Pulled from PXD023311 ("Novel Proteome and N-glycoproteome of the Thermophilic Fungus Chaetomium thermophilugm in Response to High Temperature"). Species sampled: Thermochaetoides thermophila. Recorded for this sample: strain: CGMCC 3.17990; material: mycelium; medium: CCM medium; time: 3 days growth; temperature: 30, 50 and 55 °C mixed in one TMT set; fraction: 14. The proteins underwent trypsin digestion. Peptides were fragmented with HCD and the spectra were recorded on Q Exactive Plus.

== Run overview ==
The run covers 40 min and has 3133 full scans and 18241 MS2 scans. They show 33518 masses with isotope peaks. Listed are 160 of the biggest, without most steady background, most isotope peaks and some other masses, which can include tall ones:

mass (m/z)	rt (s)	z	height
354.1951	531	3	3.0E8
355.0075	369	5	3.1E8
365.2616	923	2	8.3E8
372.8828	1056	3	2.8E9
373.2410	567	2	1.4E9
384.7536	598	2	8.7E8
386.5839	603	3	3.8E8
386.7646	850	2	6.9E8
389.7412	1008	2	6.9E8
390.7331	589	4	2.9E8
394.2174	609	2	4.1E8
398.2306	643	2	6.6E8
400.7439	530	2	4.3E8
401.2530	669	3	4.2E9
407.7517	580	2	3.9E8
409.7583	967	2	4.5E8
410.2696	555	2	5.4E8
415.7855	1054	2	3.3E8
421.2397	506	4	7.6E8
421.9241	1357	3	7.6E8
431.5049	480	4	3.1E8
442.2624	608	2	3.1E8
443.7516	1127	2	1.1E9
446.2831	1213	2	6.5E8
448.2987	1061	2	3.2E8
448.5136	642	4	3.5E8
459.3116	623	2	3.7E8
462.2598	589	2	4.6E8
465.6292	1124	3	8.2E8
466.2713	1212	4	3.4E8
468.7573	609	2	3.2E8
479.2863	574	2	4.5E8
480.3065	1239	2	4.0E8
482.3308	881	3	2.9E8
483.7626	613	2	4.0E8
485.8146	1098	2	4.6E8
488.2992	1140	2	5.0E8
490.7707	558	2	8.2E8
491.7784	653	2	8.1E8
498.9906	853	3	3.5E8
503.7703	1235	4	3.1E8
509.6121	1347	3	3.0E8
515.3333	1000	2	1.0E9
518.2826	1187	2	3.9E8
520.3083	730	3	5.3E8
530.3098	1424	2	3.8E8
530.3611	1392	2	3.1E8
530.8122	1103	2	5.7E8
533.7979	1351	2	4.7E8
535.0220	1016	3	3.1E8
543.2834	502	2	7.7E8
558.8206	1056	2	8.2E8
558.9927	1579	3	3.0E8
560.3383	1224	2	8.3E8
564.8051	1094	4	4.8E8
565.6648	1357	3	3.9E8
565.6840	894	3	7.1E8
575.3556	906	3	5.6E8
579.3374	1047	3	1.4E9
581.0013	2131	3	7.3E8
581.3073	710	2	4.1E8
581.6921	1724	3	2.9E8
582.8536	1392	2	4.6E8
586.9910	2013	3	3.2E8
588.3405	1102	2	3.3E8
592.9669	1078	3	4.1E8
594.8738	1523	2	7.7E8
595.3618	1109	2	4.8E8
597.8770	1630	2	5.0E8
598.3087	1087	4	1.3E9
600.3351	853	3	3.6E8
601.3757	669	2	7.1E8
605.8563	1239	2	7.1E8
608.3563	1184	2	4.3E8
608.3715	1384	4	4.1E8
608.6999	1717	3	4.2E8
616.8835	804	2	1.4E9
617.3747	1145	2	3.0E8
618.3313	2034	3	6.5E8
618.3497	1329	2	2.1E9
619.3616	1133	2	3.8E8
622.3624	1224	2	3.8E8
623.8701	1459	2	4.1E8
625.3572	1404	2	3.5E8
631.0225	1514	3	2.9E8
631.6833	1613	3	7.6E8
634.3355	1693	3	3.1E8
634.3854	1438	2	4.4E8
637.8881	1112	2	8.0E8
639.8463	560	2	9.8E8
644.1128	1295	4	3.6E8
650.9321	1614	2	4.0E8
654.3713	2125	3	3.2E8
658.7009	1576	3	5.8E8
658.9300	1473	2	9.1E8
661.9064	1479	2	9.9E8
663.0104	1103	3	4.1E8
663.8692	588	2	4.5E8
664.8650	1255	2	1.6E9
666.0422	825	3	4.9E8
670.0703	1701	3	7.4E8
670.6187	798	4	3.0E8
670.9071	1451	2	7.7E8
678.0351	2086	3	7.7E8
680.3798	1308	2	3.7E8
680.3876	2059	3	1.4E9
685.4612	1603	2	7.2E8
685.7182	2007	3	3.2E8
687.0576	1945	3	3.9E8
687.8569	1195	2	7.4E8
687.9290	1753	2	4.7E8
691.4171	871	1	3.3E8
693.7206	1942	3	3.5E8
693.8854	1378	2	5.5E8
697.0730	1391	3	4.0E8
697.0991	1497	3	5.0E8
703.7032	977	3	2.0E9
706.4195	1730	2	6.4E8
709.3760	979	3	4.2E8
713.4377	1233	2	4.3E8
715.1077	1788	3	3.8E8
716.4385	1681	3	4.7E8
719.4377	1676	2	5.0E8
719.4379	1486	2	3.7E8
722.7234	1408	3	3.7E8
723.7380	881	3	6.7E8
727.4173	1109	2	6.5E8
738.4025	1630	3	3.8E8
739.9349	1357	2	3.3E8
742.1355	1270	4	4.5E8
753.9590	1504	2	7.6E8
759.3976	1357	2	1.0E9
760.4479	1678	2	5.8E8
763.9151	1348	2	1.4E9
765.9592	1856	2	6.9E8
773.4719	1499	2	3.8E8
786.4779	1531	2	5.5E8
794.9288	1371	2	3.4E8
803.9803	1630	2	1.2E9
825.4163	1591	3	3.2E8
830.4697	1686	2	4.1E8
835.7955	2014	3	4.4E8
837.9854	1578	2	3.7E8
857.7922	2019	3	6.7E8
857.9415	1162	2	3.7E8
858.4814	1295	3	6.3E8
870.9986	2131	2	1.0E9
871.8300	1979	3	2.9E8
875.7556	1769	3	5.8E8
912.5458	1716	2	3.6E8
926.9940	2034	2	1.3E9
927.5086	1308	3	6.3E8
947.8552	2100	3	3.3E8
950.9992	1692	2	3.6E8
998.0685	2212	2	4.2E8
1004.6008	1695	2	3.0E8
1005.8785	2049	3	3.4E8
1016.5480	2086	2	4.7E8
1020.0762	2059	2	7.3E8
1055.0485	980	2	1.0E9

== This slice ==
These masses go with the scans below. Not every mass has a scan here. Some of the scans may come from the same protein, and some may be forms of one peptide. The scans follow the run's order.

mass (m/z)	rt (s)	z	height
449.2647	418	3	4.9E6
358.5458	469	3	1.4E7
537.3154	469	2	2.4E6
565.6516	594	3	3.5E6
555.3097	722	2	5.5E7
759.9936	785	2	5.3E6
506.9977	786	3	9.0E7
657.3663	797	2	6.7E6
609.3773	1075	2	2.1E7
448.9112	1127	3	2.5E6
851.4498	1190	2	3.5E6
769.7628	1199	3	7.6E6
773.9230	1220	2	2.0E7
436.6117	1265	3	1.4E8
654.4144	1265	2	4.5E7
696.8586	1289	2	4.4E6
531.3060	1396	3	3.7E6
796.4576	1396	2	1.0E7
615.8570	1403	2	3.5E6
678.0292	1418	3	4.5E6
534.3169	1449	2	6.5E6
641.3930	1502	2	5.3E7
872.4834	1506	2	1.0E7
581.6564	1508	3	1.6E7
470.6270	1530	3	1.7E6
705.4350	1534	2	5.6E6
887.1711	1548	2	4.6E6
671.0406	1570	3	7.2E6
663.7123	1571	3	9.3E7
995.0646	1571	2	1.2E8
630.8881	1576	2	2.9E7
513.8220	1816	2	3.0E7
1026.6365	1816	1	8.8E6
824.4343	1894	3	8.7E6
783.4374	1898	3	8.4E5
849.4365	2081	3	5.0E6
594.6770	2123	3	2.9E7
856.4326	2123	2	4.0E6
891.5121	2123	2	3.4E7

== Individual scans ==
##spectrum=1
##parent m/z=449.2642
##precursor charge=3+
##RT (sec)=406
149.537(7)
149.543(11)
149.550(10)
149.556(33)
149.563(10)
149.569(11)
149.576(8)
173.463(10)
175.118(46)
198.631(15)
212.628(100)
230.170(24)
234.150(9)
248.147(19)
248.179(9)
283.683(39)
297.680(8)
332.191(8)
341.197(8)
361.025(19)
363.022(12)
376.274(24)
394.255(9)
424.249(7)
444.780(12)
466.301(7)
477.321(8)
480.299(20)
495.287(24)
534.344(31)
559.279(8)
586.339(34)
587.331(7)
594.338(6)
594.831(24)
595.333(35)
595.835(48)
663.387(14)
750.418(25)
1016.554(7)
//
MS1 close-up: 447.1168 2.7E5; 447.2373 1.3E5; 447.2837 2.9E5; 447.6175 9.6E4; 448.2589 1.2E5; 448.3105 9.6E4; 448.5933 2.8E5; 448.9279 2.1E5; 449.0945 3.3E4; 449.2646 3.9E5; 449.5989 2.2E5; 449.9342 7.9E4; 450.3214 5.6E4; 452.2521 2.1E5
Peaks accounted for:
mz,ion
175.12,y1
559.28,y5
394.26,b3++
444.78,b4++
480.30,b5++
586.34,b7++
230.17,tag ion
Top hit: [TMT6plex]-K[TMT6plex]AETAPDR (confidence 50%); something else (confidence 50%)
Protein: Bud site selection protein (CTHT_0035890, G0S724, Chaetomium thermophilum), if the peptide is right

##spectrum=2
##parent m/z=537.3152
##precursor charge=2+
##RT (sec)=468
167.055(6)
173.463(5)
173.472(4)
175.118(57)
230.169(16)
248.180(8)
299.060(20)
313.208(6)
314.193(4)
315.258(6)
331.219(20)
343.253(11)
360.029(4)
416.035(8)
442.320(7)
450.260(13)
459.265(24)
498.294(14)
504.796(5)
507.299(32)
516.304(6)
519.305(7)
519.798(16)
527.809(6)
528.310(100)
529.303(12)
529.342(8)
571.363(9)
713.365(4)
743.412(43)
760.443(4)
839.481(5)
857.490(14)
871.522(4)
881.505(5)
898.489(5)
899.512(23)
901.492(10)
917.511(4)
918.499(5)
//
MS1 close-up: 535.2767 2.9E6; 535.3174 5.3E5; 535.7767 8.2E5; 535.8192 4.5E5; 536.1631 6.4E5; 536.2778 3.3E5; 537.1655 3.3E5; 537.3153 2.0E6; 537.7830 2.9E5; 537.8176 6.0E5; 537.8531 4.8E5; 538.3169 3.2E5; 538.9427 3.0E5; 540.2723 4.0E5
Peaks accounted for:
mz,ion
175.12,y1
331.22,y2
343.25,b1
442.32,b2
571.36,b3
743.41,b5
899.51,b6
450.26,b6++
313.21,y2-H2O
314.19,y2-NH3
713.37,y6-H2O
881.51,b6-H2O
315.26,a1
871.52,a6
528.31,parent-H2O++
230.17,tag ion
Top hit: [TMT6plex]-IVEGDRR (confidence 98%)
Protein: Serine/threonine-protein kinase-like protein (CTHT_0055480, G0SC09, Chaetomium thermophilum)

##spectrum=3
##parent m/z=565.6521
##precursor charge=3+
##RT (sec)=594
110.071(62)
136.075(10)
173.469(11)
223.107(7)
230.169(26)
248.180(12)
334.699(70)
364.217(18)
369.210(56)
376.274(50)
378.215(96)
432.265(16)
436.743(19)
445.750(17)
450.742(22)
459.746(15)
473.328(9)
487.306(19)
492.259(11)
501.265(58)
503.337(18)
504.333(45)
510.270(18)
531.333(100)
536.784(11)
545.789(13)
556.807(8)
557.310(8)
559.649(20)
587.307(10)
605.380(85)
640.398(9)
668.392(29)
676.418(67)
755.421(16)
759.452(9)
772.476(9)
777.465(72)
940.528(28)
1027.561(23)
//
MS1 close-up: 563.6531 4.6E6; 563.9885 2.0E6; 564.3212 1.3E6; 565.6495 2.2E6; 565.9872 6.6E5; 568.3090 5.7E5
Peaks accounted for:
mz,ion
376.27,y1
504.33,y2
605.38,y3
676.42,y4
777.47,y5
940.53,y6
1027.56,y7
432.27,b2
531.33,b3
668.39,b4
334.70,b4++
755.42,b5
378.22,b5++
459.75,b6++
510.27,b7++
545.79,b8++
487.31,y2-NH3
759.45,y5-H2O
369.21,b5-H2O++
450.74,b6-H2O++
501.27,b7-H2O++
536.78,b8-H2O++
587.31,b9-H2O++
503.34,a3
640.40,a4
559.65,parent-H2O+++
110.07,imm. H
136.08,imm. Y
230.17,tag ion
Top hit: [TMT6plex]-TTVHSYTATQK[TMT6plex] (confidence 99%)
Protein: Glyceraldehyde-3-phosphate dehydrogenase (CTHT_0004880, G0RXZ8, Chaetomium thermophilum)

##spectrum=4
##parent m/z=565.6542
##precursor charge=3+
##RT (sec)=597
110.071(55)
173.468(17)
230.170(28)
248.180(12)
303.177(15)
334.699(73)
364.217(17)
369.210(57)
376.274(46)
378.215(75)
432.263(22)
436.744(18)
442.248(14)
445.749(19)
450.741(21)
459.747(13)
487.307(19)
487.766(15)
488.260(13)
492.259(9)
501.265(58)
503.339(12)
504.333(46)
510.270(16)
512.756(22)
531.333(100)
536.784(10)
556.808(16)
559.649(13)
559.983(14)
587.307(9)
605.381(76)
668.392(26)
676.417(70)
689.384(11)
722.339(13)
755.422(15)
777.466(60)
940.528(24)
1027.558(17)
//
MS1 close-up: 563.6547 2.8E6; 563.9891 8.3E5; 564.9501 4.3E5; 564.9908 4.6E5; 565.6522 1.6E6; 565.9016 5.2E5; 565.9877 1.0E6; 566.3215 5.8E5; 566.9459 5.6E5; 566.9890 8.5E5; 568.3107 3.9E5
Same precursor as scan 3 and at about the same time. The peaks in common include that scan's b7++, y1, y2, y3, y4, y5, y6 and y7.
Peaks accounted for:
mz,ion
376.27,y1
504.33,y2
605.38,y3
676.42,y4
777.47,y5
940.53,y6
1027.56,y7
432.26,b2
531.33,b3
668.39,b4
334.70,b4++
755.42,b5
378.22,b5++
459.75,b6++
510.27,b7++
487.31,y2-NH3
369.21,b5-H2O++
450.74,b6-H2O++
501.27,b7-H2O++
536.78,b8-H2O++
587.31,b9-H2O++
503.34,a3
559.65,parent-H2O+++
559.98,parent-NH3+++
110.07,imm. H
230.17,tag ion
Top hit: [TMT6plex]-TTVHSYTATQK[TMT6plex] (confidence 99%)
Protein: Glyceraldehyde-3-phosphate dehydrogenase (CTHT_0004880, G0RXZ8, Chaetomium thermophilum)

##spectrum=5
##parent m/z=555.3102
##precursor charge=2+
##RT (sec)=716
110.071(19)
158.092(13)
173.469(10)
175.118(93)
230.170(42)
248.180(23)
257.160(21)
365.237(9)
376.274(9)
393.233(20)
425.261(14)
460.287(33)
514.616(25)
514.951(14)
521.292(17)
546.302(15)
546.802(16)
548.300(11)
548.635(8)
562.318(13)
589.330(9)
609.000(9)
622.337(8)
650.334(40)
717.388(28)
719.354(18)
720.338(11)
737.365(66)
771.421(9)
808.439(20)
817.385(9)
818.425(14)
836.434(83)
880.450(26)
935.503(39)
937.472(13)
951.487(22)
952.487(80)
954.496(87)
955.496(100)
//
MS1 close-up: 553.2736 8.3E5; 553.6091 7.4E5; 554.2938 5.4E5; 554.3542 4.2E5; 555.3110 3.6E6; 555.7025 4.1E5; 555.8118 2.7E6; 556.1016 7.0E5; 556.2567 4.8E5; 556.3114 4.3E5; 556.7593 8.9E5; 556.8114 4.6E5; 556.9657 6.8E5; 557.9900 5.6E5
Peaks accounted for:
mz,ion
175.12,y1
460.29,y4
589.33,y5
717.39,y6
393.23,b1
521.29,b2
650.33,b3
737.37,b4
836.43,b5
935.50,b6
158.09,y1-NH3
257.16,y2-NH3
719.35,b4-H2O
720.34,b4-NH3
818.43,b5-H2O
365.24,a1
622.34,a3
808.44,a5
546.30,parent-H2O++
546.80,parent-NH3++
230.17,tag ion
Top hit: [TMT6plex]-YQESVVR (confidence 99%)
Protein: Serine hydrolase-like protein (CTHT_0028350, G0S7J3, Chaetomium thermophilum)

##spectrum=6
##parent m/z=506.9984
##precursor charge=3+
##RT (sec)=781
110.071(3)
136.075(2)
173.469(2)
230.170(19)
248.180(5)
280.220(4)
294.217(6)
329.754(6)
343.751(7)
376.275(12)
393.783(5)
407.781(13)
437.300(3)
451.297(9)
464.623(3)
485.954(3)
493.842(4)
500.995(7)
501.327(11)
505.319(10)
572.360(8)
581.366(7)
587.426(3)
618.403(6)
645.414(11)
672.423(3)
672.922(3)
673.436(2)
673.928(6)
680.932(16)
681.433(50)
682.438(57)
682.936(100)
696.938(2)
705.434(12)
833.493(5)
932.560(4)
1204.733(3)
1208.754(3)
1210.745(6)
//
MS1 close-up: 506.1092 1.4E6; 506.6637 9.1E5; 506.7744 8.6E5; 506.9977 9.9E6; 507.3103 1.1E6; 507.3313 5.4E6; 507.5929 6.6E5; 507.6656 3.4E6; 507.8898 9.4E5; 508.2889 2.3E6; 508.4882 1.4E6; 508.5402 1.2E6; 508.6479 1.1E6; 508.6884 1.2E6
Peaks accounted for:
mz,ion
376.28,y1
505.32,y2
618.40,y3
705.43,y4
833.49,y5
932.56,y6
587.43,b1
294.22,b1++
343.75,b2++
407.78,b3++
451.30,b4++
572.36,b6++
501.00,parent-H2O+++
501.33,parent-NH3+++
230.17,tag ion
Top hit: [TMT6plex]-K[TMT6plex]VQSLEK[TMT6plex] (confidence 99%)
Protein: 40S ribosomal protein S20-like protein (CTHT_0020000, G0S379, Chaetomium thermophilum)

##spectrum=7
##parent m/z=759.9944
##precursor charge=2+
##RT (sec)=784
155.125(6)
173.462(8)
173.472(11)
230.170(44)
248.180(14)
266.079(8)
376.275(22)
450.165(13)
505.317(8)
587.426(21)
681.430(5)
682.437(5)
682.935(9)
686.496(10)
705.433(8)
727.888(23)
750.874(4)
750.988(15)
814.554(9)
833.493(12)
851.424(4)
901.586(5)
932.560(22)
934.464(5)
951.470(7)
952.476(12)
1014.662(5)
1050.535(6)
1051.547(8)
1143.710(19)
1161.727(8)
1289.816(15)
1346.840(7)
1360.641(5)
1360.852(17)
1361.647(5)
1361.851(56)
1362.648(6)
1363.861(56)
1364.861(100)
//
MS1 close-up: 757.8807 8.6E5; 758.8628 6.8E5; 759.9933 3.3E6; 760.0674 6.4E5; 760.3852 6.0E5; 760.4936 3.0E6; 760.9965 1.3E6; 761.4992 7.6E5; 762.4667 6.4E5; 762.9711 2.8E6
The same neutral mass as scan 6, at another charge and at about the same time. Recurring here: scan 6's b1, y1, y2, y4, y5 and y6.
Peaks accounted for:
mz,ion
376.28,y1
505.32,y2
705.43,y4
833.49,y5
932.56,y6
587.43,b1
686.50,b2
814.55,b3
901.59,b4
1014.66,b5
1143.71,b6
750.99,parent-H2O++
230.17,tag ion
Top hit: [TMT6plex]-K[TMT6plex]VQSLEK[TMT6plex] (confidence 99%)
Protein: 40S ribosomal protein S20-like protein (CTHT_0020000, G0S379, Chaetomium thermophilum)

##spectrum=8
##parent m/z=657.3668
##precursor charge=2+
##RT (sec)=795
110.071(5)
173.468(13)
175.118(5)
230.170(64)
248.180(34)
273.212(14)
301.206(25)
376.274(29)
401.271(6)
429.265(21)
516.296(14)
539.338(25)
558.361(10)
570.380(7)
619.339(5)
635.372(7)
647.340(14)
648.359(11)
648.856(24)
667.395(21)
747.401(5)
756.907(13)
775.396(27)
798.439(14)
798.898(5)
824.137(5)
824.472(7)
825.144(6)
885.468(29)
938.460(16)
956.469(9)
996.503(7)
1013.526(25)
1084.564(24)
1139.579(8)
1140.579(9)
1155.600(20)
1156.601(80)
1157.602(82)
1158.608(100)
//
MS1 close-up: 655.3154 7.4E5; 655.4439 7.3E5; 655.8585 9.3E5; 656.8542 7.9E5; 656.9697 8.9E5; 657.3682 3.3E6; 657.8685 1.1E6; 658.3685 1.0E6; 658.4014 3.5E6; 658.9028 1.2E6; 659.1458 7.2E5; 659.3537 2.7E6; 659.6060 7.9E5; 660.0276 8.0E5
Peaks accounted for:
mz,ion
376.27,y1
539.34,y2
667.40,y3
798.44,y4
885.47,y5
1013.53,y6
301.21,b1
429.27,b2
516.30,b3
647.34,b4
775.40,b5
938.46,b6
996.50,y6-NH3
273.21,a1
401.27,a2
619.34,a4
747.40,a5
648.36,parent-H2O++
648.86,parent-NH3++
230.17,tag ion
Top hit: [TMT6plex]-AQSMQYK[TMT6plex] (confidence 99%)
Protein: Bud site selection protein (CTHT_0035890, G0S724, Chaetomium thermophilum)

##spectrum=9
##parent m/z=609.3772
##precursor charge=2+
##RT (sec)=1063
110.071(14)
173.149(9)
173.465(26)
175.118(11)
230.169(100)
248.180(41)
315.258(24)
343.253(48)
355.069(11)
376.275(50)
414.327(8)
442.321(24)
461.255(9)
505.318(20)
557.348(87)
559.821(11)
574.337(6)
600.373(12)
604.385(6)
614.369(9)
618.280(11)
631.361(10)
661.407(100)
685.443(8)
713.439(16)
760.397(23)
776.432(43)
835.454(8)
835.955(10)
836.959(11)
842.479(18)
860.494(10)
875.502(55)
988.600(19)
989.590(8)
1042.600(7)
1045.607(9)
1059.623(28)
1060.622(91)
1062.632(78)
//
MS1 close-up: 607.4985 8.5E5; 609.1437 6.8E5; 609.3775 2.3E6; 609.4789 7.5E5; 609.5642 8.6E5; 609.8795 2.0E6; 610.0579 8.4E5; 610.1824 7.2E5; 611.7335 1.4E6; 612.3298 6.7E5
Peaks accounted for:
mz,ion
376.28,y1
505.32,y2
604.39,y3
661.41,y4
776.43,y5
875.50,y6
343.25,b1
442.32,b2
557.35,b3
614.37,b4
713.44,b5
842.48,b6
315.26,a1
414.33,a2
685.44,a5
600.37,parent-H2O++
230.17,tag ion
Top hit: [TMT6plex]-LVDGVEK[TMT6plex] (confidence 99%)
Protein: Histidine--tRNA ligase, mitochondrial (CTHT_0057790, G0SCM8, Chaetomium thermophilum)

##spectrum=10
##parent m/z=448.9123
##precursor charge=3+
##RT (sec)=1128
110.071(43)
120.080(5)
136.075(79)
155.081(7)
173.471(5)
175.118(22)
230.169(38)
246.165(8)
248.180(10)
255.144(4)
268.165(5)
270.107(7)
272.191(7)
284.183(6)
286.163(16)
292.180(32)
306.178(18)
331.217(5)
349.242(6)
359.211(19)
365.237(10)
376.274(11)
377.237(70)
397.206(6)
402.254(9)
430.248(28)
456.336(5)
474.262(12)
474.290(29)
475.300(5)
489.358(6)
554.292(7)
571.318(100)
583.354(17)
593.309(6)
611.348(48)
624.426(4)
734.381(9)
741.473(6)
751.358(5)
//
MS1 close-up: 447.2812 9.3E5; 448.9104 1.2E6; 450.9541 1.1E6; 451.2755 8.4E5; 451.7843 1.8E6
Peaks accounted for:
mz,ion
175.12,y1
474.26,y4
571.32,y5
286.16,y5++
734.38,y6
377.24,b1
474.29,b2
611.35,b3
306.18,b3++
554.29,y5-NH3
349.24,a1
583.35,a3
155.08,internal PG
268.17,internal PGL
397.21,internal PGLE
110.07,imm. H
120.08,imm. F
136.08,imm. Y
230.17,tag ion
Top hit: [TMT6plex]-FPHYPGLER (confidence 99%)
Protein: Serine/threonine-protein kinase-like protein (CTHT_0055480, G0SC09, Chaetomium thermophilum)

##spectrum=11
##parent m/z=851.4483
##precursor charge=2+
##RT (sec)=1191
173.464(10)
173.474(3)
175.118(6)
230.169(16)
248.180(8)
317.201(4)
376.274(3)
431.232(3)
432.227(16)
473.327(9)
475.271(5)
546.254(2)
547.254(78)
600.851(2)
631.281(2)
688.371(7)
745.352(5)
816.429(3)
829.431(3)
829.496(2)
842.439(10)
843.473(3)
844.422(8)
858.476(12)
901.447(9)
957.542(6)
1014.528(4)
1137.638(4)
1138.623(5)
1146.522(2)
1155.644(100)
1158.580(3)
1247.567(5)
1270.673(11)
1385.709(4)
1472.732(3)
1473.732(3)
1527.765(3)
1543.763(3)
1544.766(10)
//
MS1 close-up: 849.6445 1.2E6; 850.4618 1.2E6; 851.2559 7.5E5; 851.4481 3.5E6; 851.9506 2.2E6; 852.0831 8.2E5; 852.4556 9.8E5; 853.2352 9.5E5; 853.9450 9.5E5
Peaks accounted for:
mz,ion
175.12,y1
431.23,y5
688.37,y8
858.48,y10
957.54,y11
1155.64,y13
1270.67,y14
1385.71,y15
317.20,b1
432.23,b2
547.25,b3
745.35,b5
844.42,b6
901.45,b7
1014.53,b8
1158.58,b10
1137.64,y13-H2O
1138.62,y13-NH3
816.43,a6
842.44,parent-H2O++
230.17,tag ion
Top hit: [TMT6plex]-SDDPTVGIGSIAAGGR (confidence 99%)
Protein: Histidine--tRNA ligase, mitochondrial (CTHT_0057790, G0SCM8, Chaetomium thermophilum)

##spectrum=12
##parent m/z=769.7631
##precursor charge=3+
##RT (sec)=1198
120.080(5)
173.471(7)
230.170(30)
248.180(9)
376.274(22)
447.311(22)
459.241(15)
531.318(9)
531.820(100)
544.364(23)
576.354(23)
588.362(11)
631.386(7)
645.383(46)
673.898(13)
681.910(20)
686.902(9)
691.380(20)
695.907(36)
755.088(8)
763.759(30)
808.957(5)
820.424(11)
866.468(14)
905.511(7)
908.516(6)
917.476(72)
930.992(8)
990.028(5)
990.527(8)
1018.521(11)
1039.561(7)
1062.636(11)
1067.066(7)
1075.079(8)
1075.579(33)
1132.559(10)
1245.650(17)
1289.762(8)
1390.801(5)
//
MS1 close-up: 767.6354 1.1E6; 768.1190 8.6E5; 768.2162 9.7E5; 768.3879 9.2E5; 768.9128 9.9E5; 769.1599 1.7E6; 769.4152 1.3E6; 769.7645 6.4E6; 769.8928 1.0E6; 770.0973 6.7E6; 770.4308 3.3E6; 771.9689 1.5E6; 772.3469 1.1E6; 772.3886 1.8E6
Peaks accounted for:
mz,ion
376.27,y1
447.31,y2
576.35,y3
691.38,y4
820.42,y5
917.48,y6
459.24,y6++
1018.52,y7
1132.56,y8
1245.65,y9
990.03,y13++
1062.64,b5
531.82,b5++
588.36,b6++
1289.76,b7
645.38,b7++
1390.80,b8
695.91,b8++
808.96,b10++
866.47,b11++
930.99,b12++
686.90,b8-H2O++
763.76,parent-H2O+++
120.08,imm. F
230.17,tag ion
990.53,y13++ 13C
Top hit: [TMT6plex]-VNK[TMT6plex]FDINTPEDEAK[TMT6plex] (confidence 99%)
Protein: Translation initiation factor eIF2B subunit delta (CTHT_0028980, G0S811, Chaetomium thermophilum)

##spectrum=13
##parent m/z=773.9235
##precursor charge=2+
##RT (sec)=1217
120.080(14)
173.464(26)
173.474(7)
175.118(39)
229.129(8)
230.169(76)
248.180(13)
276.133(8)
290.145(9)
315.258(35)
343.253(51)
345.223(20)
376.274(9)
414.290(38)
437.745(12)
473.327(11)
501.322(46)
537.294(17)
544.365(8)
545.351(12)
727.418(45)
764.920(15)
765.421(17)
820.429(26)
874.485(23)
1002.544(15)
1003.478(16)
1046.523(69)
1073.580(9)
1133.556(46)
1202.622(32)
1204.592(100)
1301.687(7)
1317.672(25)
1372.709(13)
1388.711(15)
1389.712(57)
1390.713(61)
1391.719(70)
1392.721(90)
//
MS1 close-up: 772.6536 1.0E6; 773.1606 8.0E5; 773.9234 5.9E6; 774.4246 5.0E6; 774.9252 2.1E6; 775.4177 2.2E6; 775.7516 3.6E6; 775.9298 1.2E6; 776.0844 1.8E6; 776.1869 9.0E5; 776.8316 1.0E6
Peaks accounted for:
mz,ion
175.12,y1
345.22,y3
820.43,y7
1046.52,y9
1133.56,y10
1204.59,y11
343.25,b1
414.29,b2
501.32,b3
727.42,b5
874.49,b6
1002.54,b7
1073.58,b8
1202.62,b9
1301.69,b10
229.13,y2-NH3
315.26,a1
473.33,a3
764.92,parent-H2O++
276.13,internal FQ
120.08,imm. F
230.17,tag ion
765.42,parent-H2O++ 13C
Top hit: [TMT6plex]-IASPEFQAEVAR (confidence 99%)
Protein: ribonuclease Z (CTHT_0022280, G0S423, Chaetomium thermophilum)

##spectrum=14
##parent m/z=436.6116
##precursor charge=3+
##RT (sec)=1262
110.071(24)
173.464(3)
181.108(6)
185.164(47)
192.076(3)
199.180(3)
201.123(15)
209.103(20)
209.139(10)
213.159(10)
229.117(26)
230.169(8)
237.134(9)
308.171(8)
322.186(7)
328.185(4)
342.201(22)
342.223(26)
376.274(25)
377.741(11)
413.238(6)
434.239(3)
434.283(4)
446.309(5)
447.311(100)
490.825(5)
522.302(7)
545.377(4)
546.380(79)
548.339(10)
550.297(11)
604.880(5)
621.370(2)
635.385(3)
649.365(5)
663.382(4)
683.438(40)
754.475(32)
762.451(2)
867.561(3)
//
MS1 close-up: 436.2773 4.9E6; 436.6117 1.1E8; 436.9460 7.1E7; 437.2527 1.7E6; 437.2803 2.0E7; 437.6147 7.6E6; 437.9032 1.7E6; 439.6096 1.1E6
Peaks accounted for:
mz,ion
376.27,y1
447.31,y2
546.38,y3
683.44,y4
342.22,y4++
754.48,y5
377.74,y5++
867.56,y6
434.28,y6++
490.83,y7++
548.34,y8++
604.88,y9++
213.16,b2
328.19,b3
762.45,b7
185.16,a2
181.11,internal AH-CO
201.12,internal LD-CO
209.10,internal AH
209.14,internal HV-CO
229.12,internal LD
237.13,internal HV
308.17,internal AHV
322.19,internal IAH
342.20,internal LDL
413.24,internal DLIA
110.07,imm. H
230.17,tag ion
Top hit: VLDLIAHVAK[TMT6plex] (confidence 99%)
Protein: Glyceraldehyde-3-phosphate dehydrogenase (CTHT_0004880, G0RXZ8, Chaetomium thermophilum)

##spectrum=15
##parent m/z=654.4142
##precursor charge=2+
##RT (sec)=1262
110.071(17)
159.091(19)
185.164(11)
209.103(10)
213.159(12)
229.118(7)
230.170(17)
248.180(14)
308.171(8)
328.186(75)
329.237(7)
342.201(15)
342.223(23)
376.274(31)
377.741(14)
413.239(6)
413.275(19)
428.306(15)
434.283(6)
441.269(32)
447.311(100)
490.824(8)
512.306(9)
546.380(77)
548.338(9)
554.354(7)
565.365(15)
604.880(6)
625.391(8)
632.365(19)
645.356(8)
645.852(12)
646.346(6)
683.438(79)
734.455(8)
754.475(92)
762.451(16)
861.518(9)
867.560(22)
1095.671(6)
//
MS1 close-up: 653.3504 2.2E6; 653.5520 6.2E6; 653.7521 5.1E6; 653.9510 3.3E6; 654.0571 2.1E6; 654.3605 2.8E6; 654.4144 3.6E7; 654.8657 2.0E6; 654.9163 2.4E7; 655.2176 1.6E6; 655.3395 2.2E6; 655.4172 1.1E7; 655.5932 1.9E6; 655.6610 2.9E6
Same neutral mass as scan 14, at another charge and at about the same time. Shared peaks include scan 14's y4, y5, y5++, y6, y6++, y7++, y8++ and y9++.
Peaks accounted for:
mz,ion
376.27,y1
447.31,y2
546.38,y3
683.44,y4
754.48,y5
377.74,y5++
867.56,y6
434.28,y6++
490.82,y7++
1095.67,y8
548.34,y8++
604.88,y9++
213.16,b2
328.19,b3
441.27,b4
554.35,b5
625.39,b6
762.45,b7
861.52,b8
185.16,a2
413.28,a4
734.46,a7
209.10,internal AH
229.12,internal LD
308.17,internal AHV
342.20,internal LDL
413.24,internal DLIA
110.07,imm. H
230.17,tag ion
Top hit: VLDLIAHVAK[TMT6plex] (confidence 99%)
Protein: Glyceraldehyde-3-phosphate dehydrogenase (CTHT_0004880, G0RXZ8, Chaetomium thermophilum)

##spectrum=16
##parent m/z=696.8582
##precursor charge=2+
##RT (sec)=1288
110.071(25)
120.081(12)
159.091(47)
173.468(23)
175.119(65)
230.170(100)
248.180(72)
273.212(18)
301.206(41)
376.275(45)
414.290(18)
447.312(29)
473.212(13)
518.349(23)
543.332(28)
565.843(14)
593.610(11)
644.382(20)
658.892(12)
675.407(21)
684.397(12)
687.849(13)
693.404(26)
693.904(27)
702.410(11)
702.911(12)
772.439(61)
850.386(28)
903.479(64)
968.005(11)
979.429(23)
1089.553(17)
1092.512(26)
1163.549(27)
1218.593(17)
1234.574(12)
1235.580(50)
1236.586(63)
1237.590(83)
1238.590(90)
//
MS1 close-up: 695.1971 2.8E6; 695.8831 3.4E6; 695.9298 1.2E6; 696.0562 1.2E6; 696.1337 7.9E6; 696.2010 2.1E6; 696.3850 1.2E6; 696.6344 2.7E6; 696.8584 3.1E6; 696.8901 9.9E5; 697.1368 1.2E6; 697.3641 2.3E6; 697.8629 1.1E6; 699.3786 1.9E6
Peaks accounted for:
mz,ion
175.12,y1
850.39,y6
979.43,y7
1092.51,y8
301.21,b1
414.29,b2
543.33,b3
644.38,b4
772.44,b5
903.48,b6
1089.55,b7
1218.59,b8
473.21,y3-NH3
273.21,a1
687.85,parent-H2O++
159.09,imm. W
230.17,tag ion
Top hit: [TMT6plex]-AIETQMWER (confidence 99%)
Protein: Mtf2-like C-terminal domain-containing protein (CTHT_0049280, G0SB87, Chaetomium thermophilum)

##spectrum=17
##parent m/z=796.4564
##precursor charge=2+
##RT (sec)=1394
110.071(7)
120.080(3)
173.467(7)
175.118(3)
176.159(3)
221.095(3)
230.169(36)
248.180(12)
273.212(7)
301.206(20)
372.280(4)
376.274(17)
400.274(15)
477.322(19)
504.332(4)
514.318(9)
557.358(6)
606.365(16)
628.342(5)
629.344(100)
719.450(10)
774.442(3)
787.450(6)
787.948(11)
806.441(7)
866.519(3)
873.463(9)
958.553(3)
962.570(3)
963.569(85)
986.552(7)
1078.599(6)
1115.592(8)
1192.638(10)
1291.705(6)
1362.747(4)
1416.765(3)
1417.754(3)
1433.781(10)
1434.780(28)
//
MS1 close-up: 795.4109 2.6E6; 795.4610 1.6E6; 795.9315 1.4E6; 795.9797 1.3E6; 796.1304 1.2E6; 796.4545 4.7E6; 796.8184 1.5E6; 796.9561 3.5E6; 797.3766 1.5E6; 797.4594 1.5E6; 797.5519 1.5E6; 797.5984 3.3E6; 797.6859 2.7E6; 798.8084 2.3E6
Peaks accounted for:
mz,ion
376.27,y1
477.32,y2
606.37,y3
719.45,y4
866.52,y5
963.57,y6
1078.60,y7
1192.64,y8
1291.71,y9
301.21,b1
400.27,b2
514.32,b3
629.34,b4
873.46,b6
986.55,b7
1115.59,b8
273.21,a1
372.28,a2
958.55,a7
787.45,parent-H2O++
787.95,parent-NH3++
120.08,imm. F
230.17,tag ion
Top hit: [TMT6plex]-AVNDPFIETK[TMT6plex] (confidence 99%)
Protein: Glyceraldehyde-3-phosphate dehydrogenase (CTHT_0004880, G0RXZ8, Chaetomium thermophilum)

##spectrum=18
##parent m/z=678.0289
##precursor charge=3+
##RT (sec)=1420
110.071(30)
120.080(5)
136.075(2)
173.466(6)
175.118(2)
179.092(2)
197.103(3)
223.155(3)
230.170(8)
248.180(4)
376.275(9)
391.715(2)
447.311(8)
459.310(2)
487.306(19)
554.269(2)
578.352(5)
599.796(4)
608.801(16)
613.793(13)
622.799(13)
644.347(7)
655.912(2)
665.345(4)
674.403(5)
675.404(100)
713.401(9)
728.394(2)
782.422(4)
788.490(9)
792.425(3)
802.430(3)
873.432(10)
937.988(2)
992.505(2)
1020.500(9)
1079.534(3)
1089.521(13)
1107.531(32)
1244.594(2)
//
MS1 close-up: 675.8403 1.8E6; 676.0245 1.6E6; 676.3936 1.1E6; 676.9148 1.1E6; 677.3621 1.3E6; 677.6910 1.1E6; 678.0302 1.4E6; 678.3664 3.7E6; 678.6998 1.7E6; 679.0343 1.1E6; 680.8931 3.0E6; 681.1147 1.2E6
Peaks accounted for:
mz,ion
376.28,y1
447.31,y2
578.35,y3
675.40,y4
788.49,y5
487.31,b3
713.40,b5
873.43,b6
1020.50,b7
1107.53,b8
1244.59,b9
622.80,b9++
1089.52,b8-H2O
613.79,b9-H2O++
459.31,a3
992.51,a7
1079.53,a8
110.07,imm. H
120.08,imm. F
230.17,tag ion
Top hit: [TMT6plex]-SGIPEC[Carbamidomethyl]FSHIPMAK[TMT6plex] (confidence 99%)
Protein: Translation initiation factor eIF2B subunit delta (CTHT_0028980, G0S811, Chaetomium thermophilum)

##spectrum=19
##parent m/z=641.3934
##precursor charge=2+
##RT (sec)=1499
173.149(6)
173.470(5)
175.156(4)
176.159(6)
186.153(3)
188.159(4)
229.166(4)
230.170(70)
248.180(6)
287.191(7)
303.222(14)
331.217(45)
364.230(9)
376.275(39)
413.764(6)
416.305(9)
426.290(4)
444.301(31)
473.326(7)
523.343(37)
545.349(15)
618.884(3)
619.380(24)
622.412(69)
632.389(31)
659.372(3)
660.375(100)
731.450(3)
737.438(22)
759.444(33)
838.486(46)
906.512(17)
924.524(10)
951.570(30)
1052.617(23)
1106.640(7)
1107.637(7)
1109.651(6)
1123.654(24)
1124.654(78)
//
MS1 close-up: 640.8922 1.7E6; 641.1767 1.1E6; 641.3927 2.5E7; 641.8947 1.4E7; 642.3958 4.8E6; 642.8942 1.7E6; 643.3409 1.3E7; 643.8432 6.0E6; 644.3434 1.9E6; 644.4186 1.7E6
Peaks accounted for:
mz,ion
376.28,y1
523.34,y2
622.41,y3
737.44,y4
838.49,y5
951.57,y6
331.22,b1
444.30,b2
545.35,b3
660.38,b4
759.44,b5
906.51,b6
426.29,b2-H2O
303.22,a1
416.31,a2
731.45,a5
632.39,parent-H2O++
230.17,tag ion
Top hit: [TMT6plex]-TITDVFK[TMT6plex] (confidence 99%)
Protein: Histidine--tRNA ligase, mitochondrial (CTHT_0057790, G0SCM8, Chaetomium thermophilum)

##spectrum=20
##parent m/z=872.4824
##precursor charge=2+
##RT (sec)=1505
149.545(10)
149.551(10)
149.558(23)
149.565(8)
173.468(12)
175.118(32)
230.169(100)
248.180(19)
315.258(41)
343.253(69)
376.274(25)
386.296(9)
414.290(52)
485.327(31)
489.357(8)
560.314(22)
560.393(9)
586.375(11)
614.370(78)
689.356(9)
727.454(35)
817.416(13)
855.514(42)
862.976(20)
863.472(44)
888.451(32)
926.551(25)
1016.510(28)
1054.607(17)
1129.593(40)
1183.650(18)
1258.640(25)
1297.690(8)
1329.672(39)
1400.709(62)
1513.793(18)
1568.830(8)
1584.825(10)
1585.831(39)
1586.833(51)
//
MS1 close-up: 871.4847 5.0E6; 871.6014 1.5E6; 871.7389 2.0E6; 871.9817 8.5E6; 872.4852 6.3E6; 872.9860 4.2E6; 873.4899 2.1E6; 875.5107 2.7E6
Peaks accounted for:
mz,ion
175.12,y1
560.31,y5
689.36,y6
817.42,y7
888.45,y8
1016.51,y9
1129.59,y10
1258.64,y11
1329.67,y12
1400.71,y13
343.25,b1
414.29,b2
485.33,b3
614.37,b4
727.45,b5
855.51,b6
926.55,b7
1054.61,b8
1183.65,b9
1297.69,b10
315.26,a1
386.30,a2
586.38,a4
862.98,parent-H2O++
863.47,parent-NH3++
230.17,tag ion
Top hit: [TMT6plex]-LAAELQAQENSLAR as its M+1 isotope (confidence 99%)
Protein: DM2 domain-containing protein (CTHT_0000310, G0RXT4, Chaetomium thermophilum)

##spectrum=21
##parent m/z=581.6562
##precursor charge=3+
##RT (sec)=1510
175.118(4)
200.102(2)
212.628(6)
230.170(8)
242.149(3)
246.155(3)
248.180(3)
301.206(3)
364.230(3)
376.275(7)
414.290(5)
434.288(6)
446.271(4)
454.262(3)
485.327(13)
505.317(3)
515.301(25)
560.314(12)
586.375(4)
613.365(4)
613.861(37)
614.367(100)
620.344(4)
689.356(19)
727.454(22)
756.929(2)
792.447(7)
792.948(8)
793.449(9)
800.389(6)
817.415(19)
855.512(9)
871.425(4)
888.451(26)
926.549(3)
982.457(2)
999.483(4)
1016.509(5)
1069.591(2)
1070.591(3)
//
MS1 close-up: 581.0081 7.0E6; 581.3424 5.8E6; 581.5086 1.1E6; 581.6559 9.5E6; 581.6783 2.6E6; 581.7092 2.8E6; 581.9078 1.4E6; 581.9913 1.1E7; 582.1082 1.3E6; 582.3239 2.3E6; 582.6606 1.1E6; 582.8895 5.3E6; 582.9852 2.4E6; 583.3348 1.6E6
Peaks accounted for:
mz,ion
175.12,y1
246.16,y2
446.27,y4
560.31,y5
689.36,y6
817.42,y7
888.45,y8
1016.51,y9
414.29,b2
485.33,b3
614.37,b4
727.45,b5
855.51,b6
926.55,b7
800.39,y7-NH3
871.43,y8-NH3
999.48,y9-NH3
586.38,a4
200.10,internal QA
242.15,internal LQ
230.17,tag ion
Top hit: [TMT6plex]-LAAELQAQENSLAR (confidence 99%)
Protein: DM2 domain-containing protein (CTHT_0000310, G0RXT4, Chaetomium thermophilum)

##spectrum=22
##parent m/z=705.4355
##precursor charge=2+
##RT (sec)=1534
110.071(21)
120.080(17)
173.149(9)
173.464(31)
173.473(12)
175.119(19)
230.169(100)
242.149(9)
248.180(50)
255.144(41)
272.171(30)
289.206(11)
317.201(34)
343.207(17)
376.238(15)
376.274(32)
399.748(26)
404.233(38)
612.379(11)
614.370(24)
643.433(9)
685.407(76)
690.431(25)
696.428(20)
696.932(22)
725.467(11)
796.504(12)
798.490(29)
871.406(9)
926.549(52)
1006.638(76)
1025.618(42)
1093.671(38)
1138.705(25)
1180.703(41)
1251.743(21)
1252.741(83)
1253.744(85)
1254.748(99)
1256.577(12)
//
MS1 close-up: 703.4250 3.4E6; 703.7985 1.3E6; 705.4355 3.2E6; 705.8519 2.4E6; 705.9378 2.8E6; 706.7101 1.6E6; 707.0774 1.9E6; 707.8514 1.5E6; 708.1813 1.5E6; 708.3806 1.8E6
Peaks accounted for:
mz,ion
175.12,y1
272.17,y2
612.38,y5
725.47,y6
796.50,y7
1006.64,y9
1093.67,y10
317.20,b1
404.23,b2
614.37,b4
685.41,b5
798.49,b6
926.55,b7
1025.62,b8
1138.71,b9
255.14,y2-NH3
289.21,a1
376.24,a2
696.43,parent-H2O++
242.15,internal LQ
230.17,tag ion
696.93,parent-H2O++ 13C
Top hit: [TMT6plex]-SSPLALQVLPR (confidence 99%)
Protein: Mtf2-like C-terminal domain-containing protein (CTHT_0049280, G0SB87, Chaetomium thermophilum)

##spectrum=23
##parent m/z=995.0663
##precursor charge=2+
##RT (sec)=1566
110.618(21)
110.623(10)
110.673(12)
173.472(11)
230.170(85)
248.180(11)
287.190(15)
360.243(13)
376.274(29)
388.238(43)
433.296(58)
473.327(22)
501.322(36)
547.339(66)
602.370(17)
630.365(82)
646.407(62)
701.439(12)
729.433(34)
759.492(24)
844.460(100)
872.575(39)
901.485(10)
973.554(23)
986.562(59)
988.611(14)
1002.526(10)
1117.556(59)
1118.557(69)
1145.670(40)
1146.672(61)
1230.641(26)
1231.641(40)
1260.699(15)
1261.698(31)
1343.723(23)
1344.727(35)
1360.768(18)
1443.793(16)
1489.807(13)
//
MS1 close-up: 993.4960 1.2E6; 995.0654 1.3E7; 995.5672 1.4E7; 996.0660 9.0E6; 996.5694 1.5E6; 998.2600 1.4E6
Peaks accounted for:
mz,ion
376.27,y1
433.30,y2
547.34,y3
646.41,y4
759.49,y5
872.58,y6
1145.67,y9
1260.70,y10
287.19,b1
388.24,b2
501.32,b3
630.37,b4
729.43,b5
844.46,b6
901.49,b7
1002.53,b8
1117.56,b9
1230.64,b10
1343.72,b11
360.24,a2
473.33,a3
602.37,a4
701.44,a5
230.17,tag ion
1118.56,b9 13C
1344.73,b11 13C
Top hit: [TMT6plex]-GTIEVDGTDLIVNGK[TMT6plex] (confidence 99%)
Protein: Glyceraldehyde-3-phosphate dehydrogenase (CTHT_0004880, G0RXZ8, Chaetomium thermophilum)

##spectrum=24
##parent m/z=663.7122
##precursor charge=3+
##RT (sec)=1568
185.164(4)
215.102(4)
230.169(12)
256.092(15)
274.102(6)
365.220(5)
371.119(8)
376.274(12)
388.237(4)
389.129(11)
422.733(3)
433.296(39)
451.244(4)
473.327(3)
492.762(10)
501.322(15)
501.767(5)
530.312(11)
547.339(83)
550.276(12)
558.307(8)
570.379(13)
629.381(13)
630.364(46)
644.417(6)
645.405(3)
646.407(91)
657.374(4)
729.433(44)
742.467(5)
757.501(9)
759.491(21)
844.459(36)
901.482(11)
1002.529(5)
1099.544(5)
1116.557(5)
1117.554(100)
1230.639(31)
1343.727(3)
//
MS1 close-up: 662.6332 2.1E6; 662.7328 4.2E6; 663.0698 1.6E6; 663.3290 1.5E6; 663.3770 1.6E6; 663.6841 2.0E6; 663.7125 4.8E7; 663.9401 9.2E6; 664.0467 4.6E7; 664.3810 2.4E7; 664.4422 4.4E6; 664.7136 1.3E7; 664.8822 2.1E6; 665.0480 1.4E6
Same neutral mass as scan 23, in a different charge state and at about the same time. Recurring here: scan 23's b9, b10, b11, y1, y2, y3, y4 and y5.
Peaks accounted for:
mz,ion
376.27,y1
433.30,y2
547.34,y3
646.41,y4
759.49,y5
388.24,b2
501.32,b3
630.36,b4
729.43,b5
844.46,b6
901.48,b7
1002.53,b8
1117.55,b9
1230.64,b10
1343.73,b11
530.31,y3-NH3
629.38,y4-NH3
742.47,y5-NH3
1099.54,b9-H2O
473.33,a3
215.10,internal VD
256.09,internal DGT-H2O
274.10,internal DGT
389.13,internal DGTD
230.17,tag ion
Top hit: [TMT6plex]-GTIEVDGTDLIVNGK[TMT6plex] (confidence 99%)
Protein: Glyceraldehyde-3-phosphate dehydrogenase (CTHT_0004880, G0RXZ8, Chaetomium thermophilum)

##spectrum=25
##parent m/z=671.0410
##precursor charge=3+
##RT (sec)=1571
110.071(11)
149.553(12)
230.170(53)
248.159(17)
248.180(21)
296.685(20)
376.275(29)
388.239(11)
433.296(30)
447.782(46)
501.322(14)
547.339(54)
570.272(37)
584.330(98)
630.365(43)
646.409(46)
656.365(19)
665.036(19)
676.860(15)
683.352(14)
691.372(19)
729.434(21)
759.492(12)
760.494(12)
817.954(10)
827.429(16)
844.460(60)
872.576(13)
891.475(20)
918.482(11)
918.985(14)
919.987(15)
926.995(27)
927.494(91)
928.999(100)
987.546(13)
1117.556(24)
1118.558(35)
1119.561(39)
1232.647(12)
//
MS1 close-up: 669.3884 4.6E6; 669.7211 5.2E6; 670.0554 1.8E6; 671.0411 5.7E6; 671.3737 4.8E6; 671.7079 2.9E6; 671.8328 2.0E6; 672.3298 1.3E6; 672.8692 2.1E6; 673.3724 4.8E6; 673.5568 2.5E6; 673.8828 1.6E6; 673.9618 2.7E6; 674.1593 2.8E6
Against scan 23, this peptide measures about 21.98 Da heavier. Recurring here: that scan's b5, b6, y1, y2, y3, y4, y5 and y6.
Peaks accounted for:
mz,ion
376.28,y1
433.30,y2
547.34,y3
646.41,y4
759.49,y5
872.58,y6
584.33,y9++
691.37,y11++
388.24,b2
501.32,b3
630.37,b4
729.43,b5
844.46,b6
665.04,parent-H2O+++
230.17,tag ion
Top hit: [TMT6plex]-GTIEVDGTDLIVNGK[TMT6plex] with a sodium ion in place of a proton (+21.982 Da) (unlocalised) (confidence 90%)
Protein: Glyceraldehyde-3-phosphate dehydrogenase (CTHT_0004880, G0RXZ8, Chaetomium thermophilum)

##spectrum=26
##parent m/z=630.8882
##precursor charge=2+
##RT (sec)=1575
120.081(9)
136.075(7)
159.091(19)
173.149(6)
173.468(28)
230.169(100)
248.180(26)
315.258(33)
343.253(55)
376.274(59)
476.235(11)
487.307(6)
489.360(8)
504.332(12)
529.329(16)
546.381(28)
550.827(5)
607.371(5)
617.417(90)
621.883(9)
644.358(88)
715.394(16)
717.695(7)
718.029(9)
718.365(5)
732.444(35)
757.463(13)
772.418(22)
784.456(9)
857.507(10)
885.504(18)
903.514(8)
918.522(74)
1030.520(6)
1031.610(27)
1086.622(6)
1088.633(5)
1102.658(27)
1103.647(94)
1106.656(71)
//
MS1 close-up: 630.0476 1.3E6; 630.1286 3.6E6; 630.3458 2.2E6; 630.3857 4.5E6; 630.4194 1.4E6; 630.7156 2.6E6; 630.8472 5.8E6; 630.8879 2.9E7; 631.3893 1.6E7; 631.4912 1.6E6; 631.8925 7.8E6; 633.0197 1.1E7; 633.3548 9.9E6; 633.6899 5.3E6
Peaks accounted for:
mz,ion
376.27,y1
489.36,y2
546.38,y3
617.42,y4
732.44,y5
918.52,y6
343.25,b1
529.33,b2
644.36,b3
715.39,b4
772.42,b5
885.50,b6
315.26,a1
857.51,a6
621.88,parent-H2O++
159.09,imm. W
230.17,tag ion
Top hit: [TMT6plex]-LWDAGIK[TMT6plex] (confidence 99%)
Protein: Histidine--tRNA ligase, mitochondrial (CTHT_0057790, G0SCM8, Chaetomium thermophilum)

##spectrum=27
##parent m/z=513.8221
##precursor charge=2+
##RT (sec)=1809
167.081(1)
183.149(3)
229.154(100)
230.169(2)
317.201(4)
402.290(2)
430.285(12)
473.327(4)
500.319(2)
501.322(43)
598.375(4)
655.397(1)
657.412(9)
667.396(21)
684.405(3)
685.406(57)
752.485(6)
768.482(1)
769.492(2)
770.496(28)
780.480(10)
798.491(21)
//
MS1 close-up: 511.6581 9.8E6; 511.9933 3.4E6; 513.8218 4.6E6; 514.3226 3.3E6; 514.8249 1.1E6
Peaks accounted for:
mz,ion
229.15,y2
317.20,b1
430.29,b2
501.32,b3
598.38,b4
685.41,b5
798.49,b6
667.40,b5-H2O
780.48,b6-H2O
402.29,a2
473.33,a3
657.41,a5
770.50,a6
230.17,tag ion
Top hit: [TMT6plex]-SLAPSIPI (confidence 99%)
Protein: Carboxylic ester hydrolase (CTHT_0031800, G0S4V4, Chaetomium thermophilum)

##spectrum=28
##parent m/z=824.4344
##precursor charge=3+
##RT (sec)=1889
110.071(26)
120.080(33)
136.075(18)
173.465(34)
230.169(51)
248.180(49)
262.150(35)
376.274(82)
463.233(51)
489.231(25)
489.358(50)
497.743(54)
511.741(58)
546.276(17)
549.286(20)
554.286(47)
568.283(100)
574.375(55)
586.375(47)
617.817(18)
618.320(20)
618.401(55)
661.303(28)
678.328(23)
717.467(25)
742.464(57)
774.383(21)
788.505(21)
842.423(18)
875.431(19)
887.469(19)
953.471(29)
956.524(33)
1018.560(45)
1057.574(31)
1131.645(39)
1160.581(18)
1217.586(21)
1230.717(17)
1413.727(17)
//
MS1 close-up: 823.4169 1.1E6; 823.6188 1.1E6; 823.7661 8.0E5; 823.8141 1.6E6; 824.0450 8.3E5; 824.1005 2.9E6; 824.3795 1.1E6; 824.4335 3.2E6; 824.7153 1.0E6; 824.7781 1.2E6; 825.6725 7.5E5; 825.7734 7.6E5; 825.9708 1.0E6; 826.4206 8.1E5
Peaks accounted for:
mz,ion
262.15,y2
661.30,y5
774.38,y6
887.47,y7
1160.58,y9
1413.73,y12
586.38,b4
956.52,b8
1057.57,b9
110.07,imm. H
120.08,imm. F
230.17,tag ion
Top hit: [TMT6plex]-VVSAPSADTPGVC[Carbamidomethyl]LLLHFDSR as its M+1 isotope (confidence 90%)
Protein: ribonuclease Z (CTHT_0022280, G0S423, Chaetomium thermophilum)

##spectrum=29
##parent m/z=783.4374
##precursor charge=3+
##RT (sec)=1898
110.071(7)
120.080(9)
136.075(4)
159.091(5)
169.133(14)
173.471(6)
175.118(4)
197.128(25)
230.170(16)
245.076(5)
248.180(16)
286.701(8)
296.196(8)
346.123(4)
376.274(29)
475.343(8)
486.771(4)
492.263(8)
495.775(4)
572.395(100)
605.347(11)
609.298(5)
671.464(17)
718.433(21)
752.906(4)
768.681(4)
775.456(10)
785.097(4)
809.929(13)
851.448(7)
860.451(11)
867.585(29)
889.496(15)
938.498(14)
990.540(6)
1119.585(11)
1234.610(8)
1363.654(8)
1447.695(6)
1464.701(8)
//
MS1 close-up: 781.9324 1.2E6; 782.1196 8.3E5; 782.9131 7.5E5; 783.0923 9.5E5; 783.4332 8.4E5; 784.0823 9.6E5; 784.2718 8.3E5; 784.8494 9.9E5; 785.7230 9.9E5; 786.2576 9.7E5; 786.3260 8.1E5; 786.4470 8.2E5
Peaks accounted for: -
Top hit: none found

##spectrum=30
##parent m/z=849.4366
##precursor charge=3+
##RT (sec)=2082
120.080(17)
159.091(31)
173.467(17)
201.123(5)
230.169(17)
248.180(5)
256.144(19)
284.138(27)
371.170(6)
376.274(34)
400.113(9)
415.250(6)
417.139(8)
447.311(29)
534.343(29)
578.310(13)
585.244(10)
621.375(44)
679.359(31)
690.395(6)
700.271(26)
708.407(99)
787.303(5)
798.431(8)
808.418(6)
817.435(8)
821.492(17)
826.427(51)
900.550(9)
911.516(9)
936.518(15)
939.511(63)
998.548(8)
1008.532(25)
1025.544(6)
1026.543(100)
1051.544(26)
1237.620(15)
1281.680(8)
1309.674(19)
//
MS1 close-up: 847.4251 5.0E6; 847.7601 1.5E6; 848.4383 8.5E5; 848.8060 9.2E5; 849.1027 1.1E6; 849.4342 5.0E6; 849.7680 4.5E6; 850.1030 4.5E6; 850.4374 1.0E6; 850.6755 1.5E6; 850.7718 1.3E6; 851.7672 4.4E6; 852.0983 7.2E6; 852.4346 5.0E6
Peaks accounted for:
mz,ion
376.27,y1
447.31,y2
534.34,y3
621.38,y4
708.41,y5
821.49,y6
936.52,y7
1051.54,y8
1237.62,y9
415.25,b2
578.31,b3
679.36,b4
826.43,b5
939.51,b6
1026.54,b7
1309.67,b9
690.40,y5-H2O
808.42,b5-H2O
1008.53,b7-H2O
798.43,a5
911.52,a6
998.55,a7
1281.68,a9
201.12,internal LS
256.14,internal PW-CO
284.14,internal PW
371.17,internal SPW
417.14,internal WDD
585.24,internal PWWD
700.27,internal PWWDD
120.08,imm. F
159.09,imm. W
230.17,tag ion
Top hit: [TMT6plex]-GQYTFLSPWWDDISSSAK[TMT6plex] (confidence 99%)
Protein: Serine/threonine-protein kinase-like protein (CTHT_0055480, G0SC09, Chaetomium thermophilum)

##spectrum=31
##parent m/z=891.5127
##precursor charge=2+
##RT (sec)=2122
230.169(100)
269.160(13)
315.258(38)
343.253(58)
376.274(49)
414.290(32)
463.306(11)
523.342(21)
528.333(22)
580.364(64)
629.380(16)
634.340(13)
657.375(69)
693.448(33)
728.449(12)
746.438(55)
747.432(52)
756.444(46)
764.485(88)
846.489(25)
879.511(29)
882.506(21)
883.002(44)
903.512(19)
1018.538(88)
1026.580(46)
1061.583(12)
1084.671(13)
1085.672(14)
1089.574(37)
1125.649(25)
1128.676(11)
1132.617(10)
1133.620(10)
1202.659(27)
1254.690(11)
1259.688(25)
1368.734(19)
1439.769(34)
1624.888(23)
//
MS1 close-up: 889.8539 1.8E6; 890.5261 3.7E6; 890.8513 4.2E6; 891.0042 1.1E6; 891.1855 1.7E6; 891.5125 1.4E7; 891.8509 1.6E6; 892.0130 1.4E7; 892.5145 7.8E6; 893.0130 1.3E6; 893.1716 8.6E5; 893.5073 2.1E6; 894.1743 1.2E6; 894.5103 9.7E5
Peaks accounted for:
mz,ion
376.27,y1
523.34,y2
580.36,y3
693.45,y4
764.49,y5
879.51,y6
1026.58,y7
1125.65,y8
1254.69,y9
1368.73,y10
1439.77,y11
343.25,b1
414.29,b2
528.33,b3
657.38,b4
756.44,b5
903.51,b6
1018.54,b7
1089.57,b8
1202.66,b9
1259.69,b10
315.26,a1
629.38,a4
728.45,a5
1061.58,a8
882.51,parent-H2O++
883.00,parent-NH3++
230.17,tag ion
Top hit: [TMT6plex]-IANEVFDALGFK[TMT6plex] (confidence 99%)
Protein: Histidine--tRNA ligase, mitochondrial (CTHT_0057790, G0SCM8, Chaetomium thermophilum)

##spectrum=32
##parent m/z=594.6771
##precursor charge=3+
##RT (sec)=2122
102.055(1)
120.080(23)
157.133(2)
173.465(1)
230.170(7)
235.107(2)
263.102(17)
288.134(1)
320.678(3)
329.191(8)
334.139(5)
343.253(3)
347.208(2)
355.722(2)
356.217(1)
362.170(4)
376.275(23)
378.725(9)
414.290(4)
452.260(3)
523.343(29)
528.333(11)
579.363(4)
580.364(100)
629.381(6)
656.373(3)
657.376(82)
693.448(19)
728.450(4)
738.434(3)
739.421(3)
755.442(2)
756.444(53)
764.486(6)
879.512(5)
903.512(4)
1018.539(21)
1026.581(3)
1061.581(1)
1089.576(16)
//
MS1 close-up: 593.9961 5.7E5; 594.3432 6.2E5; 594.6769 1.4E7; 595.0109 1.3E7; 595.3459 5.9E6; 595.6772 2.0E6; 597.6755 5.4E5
Same neutral mass as scan 31, in a different charge state and at about the same time. Recurring here: that scan's b8, y1, y2, y3, y4, y5, y6 and y7.
Peaks accounted for:
mz,ion
376.28,y1
523.34,y2
580.36,y3
693.45,y4
764.49,y5
879.51,y6
1026.58,y7
343.25,b1
414.29,b2
528.33,b3
657.38,b4
756.44,b5
903.51,b6
1018.54,b7
1089.58,b8
738.43,b5-H2O
739.42,b5-NH3
629.38,a4
728.45,a5
1061.58,a8
235.11,internal FD-CO
263.10,internal FD
334.14,internal FDA
362.17,internal VFD
102.06,imm. E
120.08,imm. F
230.17,tag ion
Top hit: [TMT6plex]-IANEVFDALGFK[TMT6plex] (confidence 99%)
Protein: Histidine--tRNA ligase, mitochondrial (CTHT_0057790, G0SCM8, Chaetomium thermophilum)

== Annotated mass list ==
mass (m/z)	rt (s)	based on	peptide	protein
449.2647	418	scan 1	[TMT6plex]-K[TMT6plex]AETAPDR (uncertain)	Bud site selection protein (G0S724), if the peptide is right
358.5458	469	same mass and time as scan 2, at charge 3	[TMT6plex]-IVEGDRR	Serine/threonine-protein kinase-like protein (G0SC09)
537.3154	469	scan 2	[TMT6plex]-IVEGDRR	Serine/threonine-protein kinase-like protein (G0SC09)
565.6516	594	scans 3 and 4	[TMT6plex]-TTVHSYTATQK[TMT6plex]	Glyceraldehyde-3-phosphate dehydrogenase (G0RXZ8)
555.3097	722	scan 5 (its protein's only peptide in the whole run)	[TMT6plex]-YQESVVR	Serine hydrolase-like protein (G0S7J3) (rests on one peptide)
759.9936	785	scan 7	[TMT6plex]-K[TMT6plex]VQSLEK[TMT6plex]	40S ribosomal protein S20-like protein (G0S379)
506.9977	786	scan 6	[TMT6plex]-K[TMT6plex]VQSLEK[TMT6plex]	40S ribosomal protein S20-like protein (G0S379)
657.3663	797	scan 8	[TMT6plex]-AQSMQYK[TMT6plex]	Bud site selection protein (G0S724)
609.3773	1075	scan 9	[TMT6plex]-LVDGVEK[TMT6plex]	Histidine--tRNA ligase, mitochondrial (G0SCM8)
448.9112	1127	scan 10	[TMT6plex]-FPHYPGLER	Serine/threonine-protein kinase-like protein (G0SC09)
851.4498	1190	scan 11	[TMT6plex]-SDDPTVGIGSIAAGGR	Histidine--tRNA ligase, mitochondrial (G0SCM8)
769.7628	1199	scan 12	[TMT6plex]-VNK[TMT6plex]FDINTPEDEAK[TMT6plex]	Translation initiation factor eIF2B subunit delta (G0S811)
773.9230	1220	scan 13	[TMT6plex]-IASPEFQAEVAR	ribonuclease Z (G0S423)
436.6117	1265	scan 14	VLDLIAHVAK[TMT6plex]	Glyceraldehyde-3-phosphate dehydrogenase (G0RXZ8)
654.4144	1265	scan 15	VLDLIAHVAK[TMT6plex]	Glyceraldehyde-3-phosphate dehydrogenase (G0RXZ8)
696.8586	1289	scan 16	[TMT6plex]-AIETQMWER	Mtf2-like C-terminal domain-containing protein (G0SB87)
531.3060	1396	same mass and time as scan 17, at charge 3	[TMT6plex]-AVNDPFIETK[TMT6plex]	Glyceraldehyde-3-phosphate dehydrogenase (G0RXZ8)
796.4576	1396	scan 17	[TMT6plex]-AVNDPFIETK[TMT6plex]	Glyceraldehyde-3-phosphate dehydrogenase (G0RXZ8)
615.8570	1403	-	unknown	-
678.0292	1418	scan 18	[TMT6plex]-SGIPEC[Carbamidomethyl]FSHIPMAK[TMT6plex]	Translation initiation factor eIF2B subunit delta (G0S811)
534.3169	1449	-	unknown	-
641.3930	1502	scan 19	[TMT6plex]-TITDVFK[TMT6plex]	Histidine--tRNA ligase, mitochondrial (G0SCM8)
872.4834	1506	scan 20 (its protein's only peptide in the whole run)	[TMT6plex]-LAAELQAQENSLAR as its M+1 isotope	DM2 domain-containing protein (G0RXT4) (rests on one peptide)
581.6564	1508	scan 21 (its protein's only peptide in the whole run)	[TMT6plex]-LAAELQAQENSLAR	DM2 domain-containing protein (G0RXT4) (rests on one peptide)
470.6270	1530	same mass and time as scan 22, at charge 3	[TMT6plex]-SSPLALQVLPR	Mtf2-like C-terminal domain-containing protein (G0SB87)
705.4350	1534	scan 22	[TMT6plex]-SSPLALQVLPR	Mtf2-like C-terminal domain-containing protein (G0SB87)
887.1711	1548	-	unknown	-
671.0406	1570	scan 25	[TMT6plex]-GTIEVDGTDLIVNGK[TMT6plex] and a sodium ion in place of a proton (+21.982 Da), position not fixed by the fragments	Glyceraldehyde-3-phosphate dehydrogenase (G0RXZ8)
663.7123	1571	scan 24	[TMT6plex]-GTIEVDGTDLIVNGK[TMT6plex]	Glyceraldehyde-3-phosphate dehydrogenase (G0RXZ8)
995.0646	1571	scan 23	[TMT6plex]-GTIEVDGTDLIVNGK[TMT6plex]	Glyceraldehyde-3-phosphate dehydrogenase (G0RXZ8)
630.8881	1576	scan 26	[TMT6plex]-LWDAGIK[TMT6plex]	Histidine--tRNA ligase, mitochondrial (G0SCM8)
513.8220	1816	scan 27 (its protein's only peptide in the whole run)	[TMT6plex]-SLAPSIPI	Carboxylic ester hydrolase (G0S4V4) (rests on one peptide)
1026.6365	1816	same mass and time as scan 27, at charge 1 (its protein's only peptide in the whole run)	[TMT6plex]-SLAPSIPI	Carboxylic ester hydrolase (G0S4V4) (rests on one peptide)
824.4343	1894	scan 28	[TMT6plex]-VVSAPSADTPGVC[Carbamidomethyl]LLLHFDSR as its M+1 isotope	ribonuclease Z (G0S423)
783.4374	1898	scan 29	unknown	-
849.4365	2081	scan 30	[TMT6plex]-GQYTFLSPWWDDISSSAK[TMT6plex]	Serine/threonine-protein kinase-like protein (G0SC09)
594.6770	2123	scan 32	[TMT6plex]-IANEVFDALGFK[TMT6plex]	Histidine--tRNA ligase, mitochondrial (G0SCM8)
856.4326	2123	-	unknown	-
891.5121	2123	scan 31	[TMT6plex]-IANEVFDALGFK[TMT6plex]	Histidine--tRNA ligase, mitochondrial (G0SCM8)

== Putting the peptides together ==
- Scans 2, 10 and 30: 3 peptides of Serine/threonine-protein kinase-like protein (CTHT_0055480, G0SC09, Chaetomium thermophilum). These scans cover residues 72-80, 344-361 and 415-421 of its 583 residues.
- Scans 3, 4, 14, 15, 17, 23, 24 and 25: 4 peptides of Glyceraldehyde-3-phosphate dehydrogenase (CTHT_0004880, G0RXZ8, Chaetomium thermophilum). These scans cover residues 31-40, 57-71, 175-185 and 323-332 of its 338 residues.
- Scans 9, 11, 19, 26, 31 and 32: 5 peptides of Histidine--tRNA ligase, mitochondrial (CTHT_0057790, G0SCM8, Chaetomium thermophilum). These scans cover residues 33-39, 145-156, 325-340, 410-416 and 505-511 of its 520 residues.
- Scans 12 and 18: 2 peptides of Translation initiation factor eIF2B subunit delta (CTHT_0028980, G0S811, Chaetomium thermophilum). These scans cover residues 131-144 and 237-250 of its 466 residues.
- Scans 13 and 28: 2 peptides of ribonuclease Z (CTHT_0022280, G0S423, Chaetomium thermophilum). These scans cover residues 809-829 and 1345-1356 of its 1682 residues.
- Scans 16 and 22: 2 peptides of Mtf2-like C-terminal domain-containing protein (CTHT_0049280, G0SB87, Chaetomium thermophilum). These scans cover residues 356-366 and 465-473 of its 479 residues.